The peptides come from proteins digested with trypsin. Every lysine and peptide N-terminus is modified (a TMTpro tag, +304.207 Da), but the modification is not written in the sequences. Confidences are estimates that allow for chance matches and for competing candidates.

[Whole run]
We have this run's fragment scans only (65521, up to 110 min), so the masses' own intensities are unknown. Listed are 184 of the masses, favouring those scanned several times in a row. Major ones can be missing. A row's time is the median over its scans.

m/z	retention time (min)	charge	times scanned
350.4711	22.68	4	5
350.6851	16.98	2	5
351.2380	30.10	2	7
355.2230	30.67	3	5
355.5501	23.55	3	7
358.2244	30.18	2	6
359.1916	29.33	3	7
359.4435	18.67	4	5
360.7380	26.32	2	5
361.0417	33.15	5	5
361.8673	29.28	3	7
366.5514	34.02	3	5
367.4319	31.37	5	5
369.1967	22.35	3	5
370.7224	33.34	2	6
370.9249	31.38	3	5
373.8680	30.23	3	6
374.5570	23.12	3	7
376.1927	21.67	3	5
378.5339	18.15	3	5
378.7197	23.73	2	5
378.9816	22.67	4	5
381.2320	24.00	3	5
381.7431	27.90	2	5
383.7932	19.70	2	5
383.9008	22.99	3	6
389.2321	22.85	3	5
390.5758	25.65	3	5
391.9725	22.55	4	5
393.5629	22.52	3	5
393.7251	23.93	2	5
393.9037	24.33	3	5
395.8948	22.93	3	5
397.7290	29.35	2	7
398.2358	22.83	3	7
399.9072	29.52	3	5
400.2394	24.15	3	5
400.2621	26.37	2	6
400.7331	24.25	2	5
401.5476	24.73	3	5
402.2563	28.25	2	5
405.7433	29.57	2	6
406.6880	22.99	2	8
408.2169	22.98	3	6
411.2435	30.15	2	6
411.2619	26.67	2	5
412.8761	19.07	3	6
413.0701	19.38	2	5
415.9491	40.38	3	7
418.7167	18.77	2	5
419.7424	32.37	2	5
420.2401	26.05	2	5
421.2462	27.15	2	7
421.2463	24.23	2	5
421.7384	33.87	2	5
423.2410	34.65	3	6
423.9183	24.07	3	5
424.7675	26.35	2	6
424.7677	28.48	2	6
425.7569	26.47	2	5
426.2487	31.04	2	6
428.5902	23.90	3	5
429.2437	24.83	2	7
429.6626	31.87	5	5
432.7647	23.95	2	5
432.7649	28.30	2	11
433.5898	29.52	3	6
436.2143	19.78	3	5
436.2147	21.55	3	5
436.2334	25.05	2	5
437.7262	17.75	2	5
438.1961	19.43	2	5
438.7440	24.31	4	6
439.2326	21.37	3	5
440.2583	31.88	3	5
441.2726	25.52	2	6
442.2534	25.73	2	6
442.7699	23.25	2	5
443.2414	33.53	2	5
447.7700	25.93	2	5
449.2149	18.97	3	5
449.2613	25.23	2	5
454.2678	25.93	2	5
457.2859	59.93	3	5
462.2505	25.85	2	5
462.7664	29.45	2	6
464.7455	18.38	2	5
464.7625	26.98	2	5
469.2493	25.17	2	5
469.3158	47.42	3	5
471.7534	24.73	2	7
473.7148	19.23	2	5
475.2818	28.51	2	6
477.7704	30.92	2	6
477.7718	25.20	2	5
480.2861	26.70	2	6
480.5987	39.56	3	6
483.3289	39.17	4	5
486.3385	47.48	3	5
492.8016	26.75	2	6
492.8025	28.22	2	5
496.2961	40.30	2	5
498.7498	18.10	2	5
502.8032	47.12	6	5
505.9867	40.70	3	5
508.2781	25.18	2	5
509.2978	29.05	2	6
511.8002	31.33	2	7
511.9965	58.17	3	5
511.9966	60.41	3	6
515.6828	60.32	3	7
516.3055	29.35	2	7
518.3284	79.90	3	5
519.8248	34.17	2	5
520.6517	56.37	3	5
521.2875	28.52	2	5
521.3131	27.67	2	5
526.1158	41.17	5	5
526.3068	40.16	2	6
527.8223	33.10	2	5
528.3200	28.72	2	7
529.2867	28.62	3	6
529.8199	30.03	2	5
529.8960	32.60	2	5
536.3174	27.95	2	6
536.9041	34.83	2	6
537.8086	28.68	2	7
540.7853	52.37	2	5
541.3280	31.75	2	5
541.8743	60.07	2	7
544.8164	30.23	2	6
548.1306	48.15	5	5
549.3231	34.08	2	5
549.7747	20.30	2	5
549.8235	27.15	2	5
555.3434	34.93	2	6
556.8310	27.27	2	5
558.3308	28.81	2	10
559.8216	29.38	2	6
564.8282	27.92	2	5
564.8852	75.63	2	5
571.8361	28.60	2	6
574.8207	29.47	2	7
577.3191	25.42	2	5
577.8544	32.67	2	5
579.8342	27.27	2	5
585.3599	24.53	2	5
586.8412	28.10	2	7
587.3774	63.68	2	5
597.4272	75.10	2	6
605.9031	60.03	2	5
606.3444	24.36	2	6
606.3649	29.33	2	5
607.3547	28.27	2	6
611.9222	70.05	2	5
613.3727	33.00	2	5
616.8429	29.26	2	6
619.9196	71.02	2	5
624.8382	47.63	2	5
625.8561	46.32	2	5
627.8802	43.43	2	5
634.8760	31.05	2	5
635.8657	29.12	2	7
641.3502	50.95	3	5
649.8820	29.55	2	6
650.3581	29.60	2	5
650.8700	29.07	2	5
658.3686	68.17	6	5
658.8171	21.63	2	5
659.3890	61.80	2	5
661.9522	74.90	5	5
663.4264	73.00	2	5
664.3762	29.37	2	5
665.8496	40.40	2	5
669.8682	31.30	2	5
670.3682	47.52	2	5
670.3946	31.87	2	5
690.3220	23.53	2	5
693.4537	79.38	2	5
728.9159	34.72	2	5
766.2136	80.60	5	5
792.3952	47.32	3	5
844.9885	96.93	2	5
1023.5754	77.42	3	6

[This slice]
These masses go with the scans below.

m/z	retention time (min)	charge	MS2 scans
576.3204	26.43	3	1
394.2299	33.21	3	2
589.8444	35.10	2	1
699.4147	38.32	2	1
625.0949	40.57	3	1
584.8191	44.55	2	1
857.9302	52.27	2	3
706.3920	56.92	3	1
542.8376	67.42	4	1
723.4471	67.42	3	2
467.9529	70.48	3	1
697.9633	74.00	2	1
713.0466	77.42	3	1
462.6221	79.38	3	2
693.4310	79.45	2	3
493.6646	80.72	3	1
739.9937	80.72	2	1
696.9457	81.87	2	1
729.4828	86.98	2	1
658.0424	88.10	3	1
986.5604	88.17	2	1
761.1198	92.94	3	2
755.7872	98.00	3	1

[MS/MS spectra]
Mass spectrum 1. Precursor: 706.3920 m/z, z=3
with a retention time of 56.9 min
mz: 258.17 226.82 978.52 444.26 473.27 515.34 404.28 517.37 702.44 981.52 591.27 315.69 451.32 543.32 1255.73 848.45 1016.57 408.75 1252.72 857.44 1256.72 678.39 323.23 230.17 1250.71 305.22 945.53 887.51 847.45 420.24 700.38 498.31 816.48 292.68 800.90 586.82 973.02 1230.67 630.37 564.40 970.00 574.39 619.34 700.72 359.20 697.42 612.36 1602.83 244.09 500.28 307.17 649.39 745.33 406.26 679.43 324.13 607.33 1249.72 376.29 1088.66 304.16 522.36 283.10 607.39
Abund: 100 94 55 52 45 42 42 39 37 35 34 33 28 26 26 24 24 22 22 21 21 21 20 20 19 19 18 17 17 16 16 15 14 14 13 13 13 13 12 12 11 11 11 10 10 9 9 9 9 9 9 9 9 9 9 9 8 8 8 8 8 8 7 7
Candidate sequences:
* VIGQNEAVDAVSN[Deamidated]AIRR - 0.99
Fragment matches: y4²⁺ at 258.17, y8²⁺ at 444.26, y4 at 515.34, b1 at 404.28, b2 at 517.37, b4 at 702.44, y5²⁺ at 315.69, b7 at 1016.57, y16²⁺ at 857.44, intact tag at 305.22, b6 at 945.53, y8 at 887.51, y4-NH3 at 498.31, b5 at 816.48, y15²⁺ at 800.90, y11²⁺ at 586.82, b9 at 1230.67, y5 at 630.37, b3 at 574.39, precursor-NH3³⁺ at 700.72, y6²⁺ at 359.20, b13 at 1602.83, int NE at 244.09, y5-NH3²⁺ at 307.17, a1 at 376.29

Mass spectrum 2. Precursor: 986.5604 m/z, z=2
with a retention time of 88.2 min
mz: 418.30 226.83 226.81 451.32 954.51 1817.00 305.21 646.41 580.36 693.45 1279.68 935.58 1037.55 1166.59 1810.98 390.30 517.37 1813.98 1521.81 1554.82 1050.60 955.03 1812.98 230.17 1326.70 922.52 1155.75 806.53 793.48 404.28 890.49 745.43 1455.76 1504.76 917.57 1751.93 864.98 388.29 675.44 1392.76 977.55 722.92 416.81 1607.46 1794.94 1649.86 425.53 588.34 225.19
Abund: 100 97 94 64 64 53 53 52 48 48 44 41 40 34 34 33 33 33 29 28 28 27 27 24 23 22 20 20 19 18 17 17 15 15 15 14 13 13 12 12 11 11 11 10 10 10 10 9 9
Candidate sequences:
* IVEFEDELLEK - 0.99
Fragment matches: b1 at 418.30, y1 at 451.32, intact tag at 305.21, b3 at 646.41, y2 at 580.36, y3 at 693.45, b8 at 1279.68, y5 at 935.58, b6 at 1037.55, b7 at 1166.59, a1 at 390.30, b2 at 517.37, b10 at 1521.81, y10 at 1554.82, y6 at 1050.60, y8 at 1326.70, b5 at 922.52, y4 at 806.53, b4 at 793.48, y9 at 1455.76, y5-H2O at 917.57, y3-H2O at 675.44, b9 at 1392.76, precursor-H2O²⁺ at 977.55

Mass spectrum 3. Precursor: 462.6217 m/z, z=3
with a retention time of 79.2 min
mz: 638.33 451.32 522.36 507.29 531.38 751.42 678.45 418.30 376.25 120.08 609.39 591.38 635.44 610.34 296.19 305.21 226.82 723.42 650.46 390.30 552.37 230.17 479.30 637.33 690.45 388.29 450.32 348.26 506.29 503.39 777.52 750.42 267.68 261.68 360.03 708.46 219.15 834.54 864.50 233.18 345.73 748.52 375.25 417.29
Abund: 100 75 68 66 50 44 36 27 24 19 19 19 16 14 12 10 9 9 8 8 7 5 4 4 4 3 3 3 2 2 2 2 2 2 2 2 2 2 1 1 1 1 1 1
Candidate sequences:
* AMMLLAK - 0.99
Fragment matches: b3 at 638.33, y1 at 451.32, y2 at 522.36, b2 at 507.29, b4 at 751.42, b1 at 376.25, y3 at 635.44, a3 at 610.34, intact tag at 305.21, a4 at 723.42, a2 at 479.30, a1 at 348.26, y2²⁺ at 261.68, b5 at 864.50, y4 at 748.52

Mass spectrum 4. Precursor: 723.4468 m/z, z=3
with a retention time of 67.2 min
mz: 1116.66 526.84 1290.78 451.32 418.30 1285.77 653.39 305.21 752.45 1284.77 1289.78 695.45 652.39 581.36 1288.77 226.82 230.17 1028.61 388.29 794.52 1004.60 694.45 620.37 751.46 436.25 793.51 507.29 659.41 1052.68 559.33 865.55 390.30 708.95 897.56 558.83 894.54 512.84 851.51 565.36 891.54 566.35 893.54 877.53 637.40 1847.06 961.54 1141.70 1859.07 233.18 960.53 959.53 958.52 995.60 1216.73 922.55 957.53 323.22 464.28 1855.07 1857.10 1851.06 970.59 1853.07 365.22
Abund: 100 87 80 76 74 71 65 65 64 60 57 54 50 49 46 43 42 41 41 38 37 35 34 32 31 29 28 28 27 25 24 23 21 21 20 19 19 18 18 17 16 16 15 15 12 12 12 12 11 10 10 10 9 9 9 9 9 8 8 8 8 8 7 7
Candidate sequences:
* MALKPPAVVSDK - 0.99
Fragment matches: y8 at 1116.66, b4²⁺ at 526.84, y1 at 451.32, intact tag at 305.21, b3 at 620.37, b1 at 436.25, b2 at 507.29, b7²⁺ at 659.41, b4 at 1052.68, y8²⁺ 13C at 559.33, b8²⁺ at 708.95, y8²⁺ at 558.83, y5 at 851.51, y2 at 566.35, y6 at 922.55, int PPAVV at 464.28, int PPAV at 365.22
Probable second peptide in the scan: LYIVSNK (2+, m/z 722.95): y2 at 565.36, b2 at 581.36, y3 at 652.39, b3 at 694.45, y4 at 751.46, b4 at 793.51

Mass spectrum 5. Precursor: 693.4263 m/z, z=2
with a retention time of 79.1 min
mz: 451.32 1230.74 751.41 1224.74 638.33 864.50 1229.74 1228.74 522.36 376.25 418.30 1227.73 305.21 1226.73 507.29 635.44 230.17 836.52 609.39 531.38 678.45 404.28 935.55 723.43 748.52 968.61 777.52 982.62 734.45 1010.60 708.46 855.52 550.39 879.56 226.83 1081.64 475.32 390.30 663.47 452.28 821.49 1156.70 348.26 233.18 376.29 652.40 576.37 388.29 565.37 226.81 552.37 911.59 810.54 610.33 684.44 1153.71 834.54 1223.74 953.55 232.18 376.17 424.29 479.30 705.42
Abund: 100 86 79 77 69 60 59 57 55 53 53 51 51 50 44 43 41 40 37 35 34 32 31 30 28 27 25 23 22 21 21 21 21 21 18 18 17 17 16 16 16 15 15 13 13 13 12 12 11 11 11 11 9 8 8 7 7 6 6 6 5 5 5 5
The same neutral mass as scan 3, in a different charge state and at about the same time. Recurring here: that scan's b2, b3, b4, b5, y1, y2, y3 and y4.
Candidate sequences:
* AMMLLAK - 0.99
Fragment matches: y1 at 451.32, b4 at 751.41, b3 at 638.33, b5 at 864.50, y2 at 522.36, b1 at 376.25, intact tag at 305.21, b2 at 507.29, y3 at 635.44, y4 at 748.52, y6 at 1010.60, y5 at 879.56, a1 at 348.26, a3 at 610.33, int MML at 376.17, a2 at 479.30
Probable second peptide in the scan: LIFVGTK (2+, m/z 693.45): b2 at 531.38, y2 at 552.37, y3 at 609.39, b3 at 678.45, y4 at 708.46, b4 at 777.52, b5 at 834.54, y5 at 855.52, y6 at 968.61

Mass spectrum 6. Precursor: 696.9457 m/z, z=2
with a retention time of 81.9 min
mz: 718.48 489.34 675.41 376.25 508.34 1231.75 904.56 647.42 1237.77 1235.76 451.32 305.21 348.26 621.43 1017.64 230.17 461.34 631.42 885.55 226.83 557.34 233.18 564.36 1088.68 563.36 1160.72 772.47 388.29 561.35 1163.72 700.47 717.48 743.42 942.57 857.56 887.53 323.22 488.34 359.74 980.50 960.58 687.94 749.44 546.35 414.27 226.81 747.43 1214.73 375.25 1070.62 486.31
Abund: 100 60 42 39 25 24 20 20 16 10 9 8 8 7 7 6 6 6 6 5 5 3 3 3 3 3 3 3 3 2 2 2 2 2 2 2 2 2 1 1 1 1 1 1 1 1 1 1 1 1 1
Candidate sequences:
* ALWPLGK - 0.99
Fragment matches: y4 at 718.48, b2 at 489.34, b3 at 675.41, b1 at 376.25, y2 at 508.34, y5 at 904.56, a3 at 647.42, y1 at 451.32, intact tag at 305.21, a1 at 348.26, y3 at 621.43, y6 at 1017.64, a2 at 461.34, b5 at 885.55, b4 at 772.47, y4-H2O at 700.47, b6 at 942.57, a5 at 857.56, y5-NH3 at 887.53, y4²⁺ at 359.74, precursor-H2O²⁺ at 687.94

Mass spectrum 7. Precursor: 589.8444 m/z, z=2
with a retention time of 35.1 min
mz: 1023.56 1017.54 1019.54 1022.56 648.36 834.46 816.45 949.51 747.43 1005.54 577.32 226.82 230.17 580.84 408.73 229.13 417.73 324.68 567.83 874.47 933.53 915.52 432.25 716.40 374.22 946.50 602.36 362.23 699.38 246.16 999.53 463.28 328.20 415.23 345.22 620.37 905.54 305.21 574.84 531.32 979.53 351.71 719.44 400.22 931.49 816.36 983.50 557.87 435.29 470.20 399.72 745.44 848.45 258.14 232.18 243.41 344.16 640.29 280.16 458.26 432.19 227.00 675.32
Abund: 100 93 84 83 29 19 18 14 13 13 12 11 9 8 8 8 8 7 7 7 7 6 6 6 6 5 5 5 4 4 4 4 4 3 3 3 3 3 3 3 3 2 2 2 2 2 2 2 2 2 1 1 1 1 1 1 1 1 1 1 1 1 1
Candidate sequences:
* GTNAVSVAR - 0.99
Fragment matches: b4 at 648.36, b6 at 834.46, b6-H2O at 816.45, b5 at 747.43, b3 at 577.32, precursor-H2O²⁺ at 580.84, y2-NH3 at 229.13, b7 at 933.53, b7-H2O at 915.52, y4 at 432.25, y7 at 716.40, y6 at 602.36, b1 at 362.23, y7-NH3 at 699.38, y2 at 246.16, b2 at 463.28, y3-NH3 at 328.20, y4-NH3 at 415.23, y3 at 345.22, a4 at 620.37, a7 at 905.54, intact tag at 305.21, y5 at 531.32, a5 at 719.44, a2 at 435.29, int AVS at 258.14

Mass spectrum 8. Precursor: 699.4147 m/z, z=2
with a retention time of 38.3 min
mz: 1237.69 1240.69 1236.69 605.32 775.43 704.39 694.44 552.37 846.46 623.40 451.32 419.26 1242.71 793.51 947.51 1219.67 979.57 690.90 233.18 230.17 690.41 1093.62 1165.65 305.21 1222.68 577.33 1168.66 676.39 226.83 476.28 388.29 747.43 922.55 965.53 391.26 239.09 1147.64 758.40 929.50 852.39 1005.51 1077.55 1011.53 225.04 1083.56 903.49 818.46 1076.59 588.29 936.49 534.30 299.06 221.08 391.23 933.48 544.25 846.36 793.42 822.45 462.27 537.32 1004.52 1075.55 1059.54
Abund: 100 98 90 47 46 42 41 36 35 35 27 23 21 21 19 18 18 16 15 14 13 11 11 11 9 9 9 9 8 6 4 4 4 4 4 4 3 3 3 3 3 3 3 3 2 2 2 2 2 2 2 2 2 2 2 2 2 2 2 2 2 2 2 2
Candidate sequences:
* NGEVAATK - 0.99
Fragment matches: b3 at 605.32, b5 at 775.43, b4 at 704.39, y4 at 694.44, y2 at 552.37, b6 at 846.46, y3 at 623.40, y1 at 451.32, b1 at 419.26, y5 at 793.51, b7 at 947.51, y7 at 979.57, precursor-NH3²⁺ at 690.90, precursor-H2O²⁺ at 690.41, intact tag at 305.21, a3 at 577.33, a4 at 676.39, b2 at 476.28, a5 at 747.43, y6 at 922.55, a1 at 391.26, b5-NH3 at 758.40, b7-H2O at 929.50, b3-NH3 at 588.29

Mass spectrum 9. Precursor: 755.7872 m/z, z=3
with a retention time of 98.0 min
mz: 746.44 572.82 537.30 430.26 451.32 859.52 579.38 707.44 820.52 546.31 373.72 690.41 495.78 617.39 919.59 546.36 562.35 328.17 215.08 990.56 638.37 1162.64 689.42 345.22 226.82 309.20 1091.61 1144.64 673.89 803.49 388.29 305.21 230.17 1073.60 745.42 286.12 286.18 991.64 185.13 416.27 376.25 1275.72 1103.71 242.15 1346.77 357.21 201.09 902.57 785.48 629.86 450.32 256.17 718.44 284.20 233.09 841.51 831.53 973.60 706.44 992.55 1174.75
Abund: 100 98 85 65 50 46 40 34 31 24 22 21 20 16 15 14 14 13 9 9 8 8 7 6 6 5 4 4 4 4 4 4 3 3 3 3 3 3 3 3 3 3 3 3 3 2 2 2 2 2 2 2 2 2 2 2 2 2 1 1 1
Candidate sequences:
* AGIAEIMTALAVLQQK - 0.99
Fragment matches: b5 at 746.44, y1 at 451.32, b6 at 859.52, y2 at 579.38, y3 at 707.44, y4 at 820.52, y3-NH3 at 690.41, b4 at 617.39, y5 at 919.59, b3 at 546.36, y2-NH3 at 562.35, int MT-H2O at 215.08, b7 at 990.56, b9 at 1162.64, y3-H2O at 689.42, b8 at 1091.61, b9-H2O at 1144.64, y4-NH3 at 803.49, intact tag at 305.21, b8-H2O at 1073.60, int TAL at 286.18, int IA at 185.13, b1 at 376.25, b10 at 1275.72, y7 at 1103.71, int LQ at 242.15, b11 at 1346.77, int TALA at 357.21, int AE at 201.09, y5-NH3 at 902.57, int ALA at 256.17, a5 at 718.44, int LAV at 284.20, int MT at 233.09, b6-H2O at 841.51, a6 at 831.53, y6-NH3 at 973.60, y8 at 1174.75

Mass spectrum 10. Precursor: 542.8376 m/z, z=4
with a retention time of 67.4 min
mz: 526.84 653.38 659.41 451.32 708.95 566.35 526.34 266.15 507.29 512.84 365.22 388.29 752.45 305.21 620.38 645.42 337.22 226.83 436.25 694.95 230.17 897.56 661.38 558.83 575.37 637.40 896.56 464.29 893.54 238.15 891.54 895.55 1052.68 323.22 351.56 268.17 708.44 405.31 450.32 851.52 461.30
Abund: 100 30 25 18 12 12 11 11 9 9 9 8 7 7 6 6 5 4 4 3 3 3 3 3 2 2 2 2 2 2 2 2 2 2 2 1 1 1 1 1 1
The same neutral mass as scan 4, in a different charge state and at about the same time. Recurring here: that scan's b4, b4²⁺, b7²⁺, b8²⁺, y1, y2, y5 and y8²⁺.
Candidate sequences:
* MALKPPAVVSDK - 0.99
Fragment matches: b4²⁺ at 526.84, y3 at 653.38, b7²⁺ at 659.41, y1 at 451.32, b8²⁺ at 708.95, y2 at 566.35, int PPA at 266.15, b2 at 507.29, int PPAV at 365.22, y4 at 752.45, intact tag at 305.21, b3 at 620.38, b1 at 436.25, y8²⁺ at 558.83, b5²⁺ at 575.37, int PPAVV at 464.29, b4 at 1052.68, int PAV at 268.17, y5 at 851.52

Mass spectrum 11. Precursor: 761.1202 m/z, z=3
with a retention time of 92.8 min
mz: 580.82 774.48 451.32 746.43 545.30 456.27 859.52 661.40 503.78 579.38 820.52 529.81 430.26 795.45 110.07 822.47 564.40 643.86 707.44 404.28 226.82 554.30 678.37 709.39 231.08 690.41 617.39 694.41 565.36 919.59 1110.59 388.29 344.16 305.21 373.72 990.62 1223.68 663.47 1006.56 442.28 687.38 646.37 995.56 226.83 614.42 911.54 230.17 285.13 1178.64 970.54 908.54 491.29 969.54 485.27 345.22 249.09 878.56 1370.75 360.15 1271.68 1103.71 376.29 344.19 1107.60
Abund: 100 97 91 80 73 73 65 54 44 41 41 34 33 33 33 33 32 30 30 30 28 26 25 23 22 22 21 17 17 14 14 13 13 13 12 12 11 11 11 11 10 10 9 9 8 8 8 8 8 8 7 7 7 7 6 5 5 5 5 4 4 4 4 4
Against scan 9, this peptide measures about 16.00 Da heavier. The peaks in common include that scan's b5, b6, y1, y2, y3, y4, y5 and y7. Moved by the same mass: scan 9's b7 to 1006.56, b8 to 1107.60, b9 to 1178.64.
Candidate sequences:
* AGIAEIM[Oxidation]TALAVLQQK - 0.99
Fragment matches: y1 at 451.32, b5 at 746.43, b6 at 859.52, y2 at 579.38, y4 at 820.52, y3 at 707.44, y3-NH3 at 690.41, b4 at 617.39, y5 at 919.59, intact tag at 305.21, y6 at 990.62, b7 at 1006.56, b9 at 1178.64, y7 at 1103.71, b8 at 1107.60
Probable second peptide in the scan: WAVIHFIDSITENK (3+, m/z 761.10): y2 at 565.36, b3 at 661.40, y3 at 694.41, b4 at 774.48, y4 at 795.45, y5 at 908.54, b5 at 911.54, y6 at 995.56, y7 at 1110.59, y8 at 1223.68, y9 at 1370.75

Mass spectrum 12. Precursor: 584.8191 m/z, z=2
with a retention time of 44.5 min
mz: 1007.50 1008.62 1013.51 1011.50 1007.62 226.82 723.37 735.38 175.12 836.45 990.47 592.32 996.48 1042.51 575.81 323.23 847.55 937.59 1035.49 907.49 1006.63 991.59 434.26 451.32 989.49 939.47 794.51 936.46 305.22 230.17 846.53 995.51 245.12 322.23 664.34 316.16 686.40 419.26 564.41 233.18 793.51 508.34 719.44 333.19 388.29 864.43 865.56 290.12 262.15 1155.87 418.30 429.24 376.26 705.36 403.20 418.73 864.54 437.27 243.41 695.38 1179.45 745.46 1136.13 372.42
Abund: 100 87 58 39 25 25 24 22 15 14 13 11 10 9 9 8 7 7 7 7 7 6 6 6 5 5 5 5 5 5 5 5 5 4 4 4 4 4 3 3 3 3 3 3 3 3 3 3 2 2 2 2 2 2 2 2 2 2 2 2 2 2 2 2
Candidate sequences:
* EASMLASR - 0.99
Fragment matches: b4 at 723.37, y7 at 735.38, y1 at 175.12, b5 at 836.45, b3 at 592.32, precursor-H2O²⁺ at 575.81, b6 at 907.49, b1 at 434.26, intact tag at 305.22, y2-NH3 at 245.12, y6 at 664.34, y3-NH3 at 316.16, y3 at 333.19, y2 at 262.15, y4-NH3 at 429.24, b4-H2O at 705.36

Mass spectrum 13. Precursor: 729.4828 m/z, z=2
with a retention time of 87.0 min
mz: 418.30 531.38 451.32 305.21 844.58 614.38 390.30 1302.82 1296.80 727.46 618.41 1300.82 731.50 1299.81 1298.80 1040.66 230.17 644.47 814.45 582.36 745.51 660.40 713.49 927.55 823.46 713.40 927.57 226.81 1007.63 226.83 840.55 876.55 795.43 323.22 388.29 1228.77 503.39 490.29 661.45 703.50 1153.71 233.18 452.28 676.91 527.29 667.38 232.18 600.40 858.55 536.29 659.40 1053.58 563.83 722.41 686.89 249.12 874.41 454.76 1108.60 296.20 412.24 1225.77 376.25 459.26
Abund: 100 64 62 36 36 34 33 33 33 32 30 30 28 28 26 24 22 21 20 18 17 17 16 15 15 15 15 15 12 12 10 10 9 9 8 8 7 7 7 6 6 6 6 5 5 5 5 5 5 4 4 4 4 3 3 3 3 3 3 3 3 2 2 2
Candidate sequences:
* IISILYK - 0.99
Fragment matches: b1 at 418.30, b2 at 531.38, y1 at 451.32, intact tag at 305.21, b5 at 844.58, y2 at 614.38, a1 at 390.30, y3 at 727.46, b3 at 618.41, b4 at 731.50, y6 at 1040.66, b4-H2O at 713.49, y4 at 840.55, a2 at 503.39, a4 at 703.50, b3-H2O at 600.40

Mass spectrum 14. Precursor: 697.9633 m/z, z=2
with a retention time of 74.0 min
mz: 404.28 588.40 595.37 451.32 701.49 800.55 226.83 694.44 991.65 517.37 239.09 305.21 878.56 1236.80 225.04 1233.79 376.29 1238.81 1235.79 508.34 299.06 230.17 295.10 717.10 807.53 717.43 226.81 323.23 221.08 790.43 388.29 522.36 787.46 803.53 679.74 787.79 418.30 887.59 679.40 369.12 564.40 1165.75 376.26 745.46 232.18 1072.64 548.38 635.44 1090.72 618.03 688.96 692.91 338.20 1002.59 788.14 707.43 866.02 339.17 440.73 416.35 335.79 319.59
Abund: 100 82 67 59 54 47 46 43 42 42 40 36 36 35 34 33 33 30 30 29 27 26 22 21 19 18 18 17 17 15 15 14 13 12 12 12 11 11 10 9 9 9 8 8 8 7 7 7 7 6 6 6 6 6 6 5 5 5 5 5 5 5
Candidate sequences:
* VIAIVSGK - 0.99
Fragment matches: b1 at 404.28, b3 at 588.40, y3 at 595.37, y1 at 451.32, b4 at 701.49, b5 at 800.55, y4 at 694.44, y7 at 991.65, b2 at 517.37, intact tag at 305.21, y6 at 878.56, a1 at 376.29, y2 at 508.34, y5 at 807.53, b6 at 887.59, precursor-H2O²⁺ at 688.96

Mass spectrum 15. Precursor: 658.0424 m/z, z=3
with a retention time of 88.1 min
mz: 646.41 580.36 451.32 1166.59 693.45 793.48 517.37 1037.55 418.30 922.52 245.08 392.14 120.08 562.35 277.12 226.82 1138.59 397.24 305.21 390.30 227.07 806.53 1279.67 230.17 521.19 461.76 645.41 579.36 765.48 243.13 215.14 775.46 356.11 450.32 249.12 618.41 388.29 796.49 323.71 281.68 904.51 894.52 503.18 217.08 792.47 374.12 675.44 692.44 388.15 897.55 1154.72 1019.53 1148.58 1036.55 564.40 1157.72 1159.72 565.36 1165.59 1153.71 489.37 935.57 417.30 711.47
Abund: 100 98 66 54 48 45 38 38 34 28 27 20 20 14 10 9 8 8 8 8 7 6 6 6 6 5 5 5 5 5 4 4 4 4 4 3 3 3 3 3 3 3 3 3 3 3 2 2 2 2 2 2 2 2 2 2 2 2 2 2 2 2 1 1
Same neutral mass as scan 2, at another charge and at about the same time. Recurring here: scan 2's b6, b7, b8, y1, y2, y3, y4 and y5.
Candidate sequences:
* IVEFEDELLEK - 0.99
Fragment matches: b3 at 646.41, y2 at 580.36, y1 at 451.32, b7 at 1166.59, y3 at 693.45, b4 at 793.48, b2 at 517.37, b6 at 1037.55, b1 at 418.30, b5 at 922.52, int ED at 245.08, int FED at 392.14, imm F at 120.08, y2-H2O at 562.35, int EF at 277.12, a7 at 1138.59, intact tag at 305.21, a1 at 390.30, int ED-H2O at 227.07, y4 at 806.53, b8 at 1279.67, int EFED at 521.19, a4 at 765.48, int EL at 243.13, int EL-CO at 215.14, b4-H2O at 775.46, int EDE-H2O at 356.11, int EF-CO at 249.12, a3 at 618.41, y2-H2O²⁺ at 281.68, b5-H2O at 904.51, a5 at 894.52, int ED-CO at 217.08, int EDE at 374.12, y3-H2O at 675.44, b6-H2O at 1019.53, b7-H2O at 1148.58, a2 at 489.37, y5 at 935.57

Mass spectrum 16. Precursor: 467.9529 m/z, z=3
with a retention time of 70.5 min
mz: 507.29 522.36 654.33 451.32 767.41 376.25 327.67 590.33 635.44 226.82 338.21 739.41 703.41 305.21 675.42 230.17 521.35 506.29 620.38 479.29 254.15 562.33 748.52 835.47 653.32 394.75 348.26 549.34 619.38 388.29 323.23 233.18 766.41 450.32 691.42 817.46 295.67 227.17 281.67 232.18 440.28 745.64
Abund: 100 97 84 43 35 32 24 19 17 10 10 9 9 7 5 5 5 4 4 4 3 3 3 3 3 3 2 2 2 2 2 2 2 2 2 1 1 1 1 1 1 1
Compared with scan 3, this peptide measures about 15.99 Da heavier. Recurring here: scan 3's b1, b2, y1, y2, y3 and y4. Shifted by that mass: that scan's b3 to 654.33, b4 to 767.41.
Candidate sequences:
* AMM[Oxidation]LLAK - 0.99
Fragment matches: b2 at 507.29, y2 at 522.36, b3 at 654.33, y1 at 451.32, b4 at 767.41, b1 at 376.25, b3-CH4SO at 590.33, y3 at 635.44, a4 at 739.41, b4-CH4SO at 703.41, intact tag at 305.21, a2 at 479.29, y4 at 748.52, a1 at 348.26, int LL at 227.17

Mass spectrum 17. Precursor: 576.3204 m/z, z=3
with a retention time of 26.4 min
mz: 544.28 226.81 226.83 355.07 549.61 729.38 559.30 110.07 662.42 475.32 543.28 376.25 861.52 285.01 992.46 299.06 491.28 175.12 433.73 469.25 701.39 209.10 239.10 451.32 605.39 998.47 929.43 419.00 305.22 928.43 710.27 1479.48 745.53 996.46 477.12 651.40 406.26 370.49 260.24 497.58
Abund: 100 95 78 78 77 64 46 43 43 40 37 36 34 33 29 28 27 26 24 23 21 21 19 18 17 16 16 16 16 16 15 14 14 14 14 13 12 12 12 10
Candidate sequences:
* ADTHHAQGPGK - 0.99
Fragment matches: b4 at 729.38, imm H at 110.07, y4 at 662.42, b1 at 376.25, y6 at 861.52, b2 at 491.28, b5²⁺ at 433.73, b6²⁺ at 469.25, a4 at 701.39, y1 at 451.32, y3 at 605.39, intact tag at 305.22

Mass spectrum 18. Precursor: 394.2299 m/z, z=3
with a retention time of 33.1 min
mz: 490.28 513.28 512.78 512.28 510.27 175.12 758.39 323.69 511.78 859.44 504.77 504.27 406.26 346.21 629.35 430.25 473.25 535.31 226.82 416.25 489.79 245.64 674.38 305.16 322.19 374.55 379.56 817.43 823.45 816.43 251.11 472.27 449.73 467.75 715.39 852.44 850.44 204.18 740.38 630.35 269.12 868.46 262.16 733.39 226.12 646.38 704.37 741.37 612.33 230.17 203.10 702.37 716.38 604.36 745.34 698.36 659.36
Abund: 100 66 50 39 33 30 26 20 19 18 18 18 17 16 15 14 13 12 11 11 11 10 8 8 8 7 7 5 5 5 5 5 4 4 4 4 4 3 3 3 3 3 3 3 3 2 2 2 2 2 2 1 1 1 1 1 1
Candidate sequences:
* TERPAFR - 0.99
Fragment matches: y4 at 490.28, y1 at 175.12, y6-NH3 at 758.39, y5²⁺ at 323.69, b1 at 406.26, b3²⁺ at 346.21, y5-NH3 at 629.35, b5²⁺ at 430.25, y4-NH3 at 473.25, b2 at 535.31, y4²⁺ at 245.64, b3-NH3 at 674.38, y2-NH3 at 305.16, y2 at 322.19, y4-H2O at 472.27, y5 at 646.38

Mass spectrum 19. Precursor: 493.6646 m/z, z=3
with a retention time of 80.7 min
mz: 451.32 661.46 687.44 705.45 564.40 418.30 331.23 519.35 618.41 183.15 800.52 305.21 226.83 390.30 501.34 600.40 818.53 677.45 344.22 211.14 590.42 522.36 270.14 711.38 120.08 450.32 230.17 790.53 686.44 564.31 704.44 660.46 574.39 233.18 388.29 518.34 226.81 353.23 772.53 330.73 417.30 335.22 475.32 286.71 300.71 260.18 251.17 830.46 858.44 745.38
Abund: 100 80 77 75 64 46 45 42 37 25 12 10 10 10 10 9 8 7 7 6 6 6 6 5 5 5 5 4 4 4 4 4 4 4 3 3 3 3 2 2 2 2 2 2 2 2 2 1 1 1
Candidate sequences:
* ITVSIPLK - 0.99
Fragment matches: y1 at 451.32, y3 at 661.46, b4-H2O at 687.44, b4 at 705.45, y2 at 564.40, b1 at 418.30, y3²⁺ at 331.23, b2 at 519.35, b3 at 618.41, int IP-CO at 183.15, b5-H2O at 800.52, intact tag at 305.21, a1 at 390.30, b2-H2O at 501.34, b3-H2O at 600.40, b5 at 818.53, a4 at 677.45, int IP at 211.14, a3 at 590.42, a5 at 790.53

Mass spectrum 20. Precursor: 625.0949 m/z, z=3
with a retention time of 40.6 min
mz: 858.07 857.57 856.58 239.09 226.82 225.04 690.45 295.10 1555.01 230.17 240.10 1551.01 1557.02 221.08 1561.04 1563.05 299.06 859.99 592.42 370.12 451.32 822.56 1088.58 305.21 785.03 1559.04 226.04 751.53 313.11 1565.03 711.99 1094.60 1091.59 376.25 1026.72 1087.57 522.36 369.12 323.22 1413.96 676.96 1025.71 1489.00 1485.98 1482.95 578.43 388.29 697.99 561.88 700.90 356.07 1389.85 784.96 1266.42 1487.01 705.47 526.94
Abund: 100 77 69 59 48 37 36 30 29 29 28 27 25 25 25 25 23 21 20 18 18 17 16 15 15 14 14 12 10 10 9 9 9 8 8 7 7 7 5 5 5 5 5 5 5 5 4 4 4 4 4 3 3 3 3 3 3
Candidate sequences: no reliable match

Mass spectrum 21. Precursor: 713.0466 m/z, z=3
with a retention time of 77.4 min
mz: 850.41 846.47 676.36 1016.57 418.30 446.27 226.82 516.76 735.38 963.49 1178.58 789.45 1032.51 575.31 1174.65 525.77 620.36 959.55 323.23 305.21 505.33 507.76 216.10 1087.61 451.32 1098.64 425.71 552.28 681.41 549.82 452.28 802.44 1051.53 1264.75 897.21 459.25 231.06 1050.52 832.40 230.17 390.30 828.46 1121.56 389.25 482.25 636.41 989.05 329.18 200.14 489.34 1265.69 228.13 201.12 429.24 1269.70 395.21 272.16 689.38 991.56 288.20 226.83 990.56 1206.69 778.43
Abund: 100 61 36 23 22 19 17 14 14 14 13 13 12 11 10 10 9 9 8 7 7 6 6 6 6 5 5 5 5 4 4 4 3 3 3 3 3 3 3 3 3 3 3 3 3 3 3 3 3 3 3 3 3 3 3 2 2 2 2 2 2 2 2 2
Candidate sequences:
* ISDDDISAGLGITEGTIR - 0.99
Fragment matches: b5 at 850.41, y8 at 846.47, y6 at 676.36, y10 at 1016.57, b1 at 418.30, y4 at 446.27, b4 at 735.38, b6 at 963.49, b9 at 1178.58, y7 at 789.45, b7-H2O at 1032.51, y5 at 575.31, y12 at 1174.65, b3 at 620.36, y9 at 959.55, intact tag at 305.21, b2 at 505.33, int SAG at 216.10, y11 at 1087.61, b7 13C at 1051.53, int DD at 231.06, b7 at 1050.52, b5-H2O at 832.40, a1 at 390.30, y8-H2O at 828.46, b8 at 1121.56, y3 at 389.25, int ISAG at 329.18, int GLG at 228.13, int IS at 201.12, y4-NH3 at 429.24, int ISA at 272.16, y2 at 288.20

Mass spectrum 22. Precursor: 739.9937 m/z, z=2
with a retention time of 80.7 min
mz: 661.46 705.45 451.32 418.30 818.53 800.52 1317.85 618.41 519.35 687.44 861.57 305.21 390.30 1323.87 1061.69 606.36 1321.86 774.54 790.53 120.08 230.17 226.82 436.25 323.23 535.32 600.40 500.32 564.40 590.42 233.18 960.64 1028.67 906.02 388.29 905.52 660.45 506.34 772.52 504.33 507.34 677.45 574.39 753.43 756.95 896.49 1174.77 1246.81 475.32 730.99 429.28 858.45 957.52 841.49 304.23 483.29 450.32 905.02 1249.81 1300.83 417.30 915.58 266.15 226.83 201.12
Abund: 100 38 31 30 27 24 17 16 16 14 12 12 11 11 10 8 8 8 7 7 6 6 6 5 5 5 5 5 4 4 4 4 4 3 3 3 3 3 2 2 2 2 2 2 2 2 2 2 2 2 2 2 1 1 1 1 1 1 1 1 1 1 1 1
The same neutral mass as scan 19, in a different charge state and at about the same time. Shared peaks include that scan's b1, b2, b3, b4, b5, y1, y2 and y3.
Candidate sequences:
* ITVSIPLK - 0.99
Fragment matches: y3 at 661.46, b4 at 705.45, y1 at 451.32, b1 at 418.30, b5 at 818.53, b5-H2O at 800.52, b3 at 618.41, b2 at 519.35, b4-H2O at 687.44, y5 at 861.57, intact tag at 305.21, a1 at 390.30, y7 at 1061.69, y4 at 774.54, a5 at 790.53, b3-H2O at 600.40, y2 at 564.40, a3 at 590.42, y6 at 960.64, b7 at 1028.67, a4 at 677.45, precursor-H2O²⁺ at 730.99, b6 at 915.58, int TV at 201.12

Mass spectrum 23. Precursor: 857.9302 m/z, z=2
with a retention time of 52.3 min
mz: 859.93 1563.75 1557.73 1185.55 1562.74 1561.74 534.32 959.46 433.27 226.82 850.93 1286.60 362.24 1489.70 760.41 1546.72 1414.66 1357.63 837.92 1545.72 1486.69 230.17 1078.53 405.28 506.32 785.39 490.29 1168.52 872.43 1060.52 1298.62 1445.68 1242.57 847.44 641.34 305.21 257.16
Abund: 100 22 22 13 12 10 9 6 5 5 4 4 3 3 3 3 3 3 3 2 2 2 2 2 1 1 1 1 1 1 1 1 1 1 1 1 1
Candidate sequences: unknown

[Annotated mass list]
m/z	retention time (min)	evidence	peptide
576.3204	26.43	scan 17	ADTHHAQGPGK
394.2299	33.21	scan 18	TERPAFR
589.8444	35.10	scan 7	GTNAVSVAR
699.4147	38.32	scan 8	NGEVAATK
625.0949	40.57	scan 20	unknown
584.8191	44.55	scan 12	EASMLASR
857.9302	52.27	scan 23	unknown
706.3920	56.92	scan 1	VIGQNEAVDAVSN[Deamidated]AIRR
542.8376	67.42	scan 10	MALKPPAVVSDK
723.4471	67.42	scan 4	MALKPPAVVSDK
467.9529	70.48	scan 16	AMM[Oxidation]LLAK
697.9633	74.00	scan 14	VIAIVSGK
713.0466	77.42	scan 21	ISDDDISAGLGITEGTIR
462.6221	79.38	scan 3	AMMLLAK
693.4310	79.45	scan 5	AMMLLAK
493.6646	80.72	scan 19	ITVSIPLK
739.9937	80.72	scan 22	ITVSIPLK
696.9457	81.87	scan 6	ALWPLGK
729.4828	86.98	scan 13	IISILYK
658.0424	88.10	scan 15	IVEFEDELLEK
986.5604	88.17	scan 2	IVEFEDELLEK
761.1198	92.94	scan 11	AGIAEIM[Oxidation]TALAVLQQK
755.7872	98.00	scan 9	AGIAEIMTALAVLQQK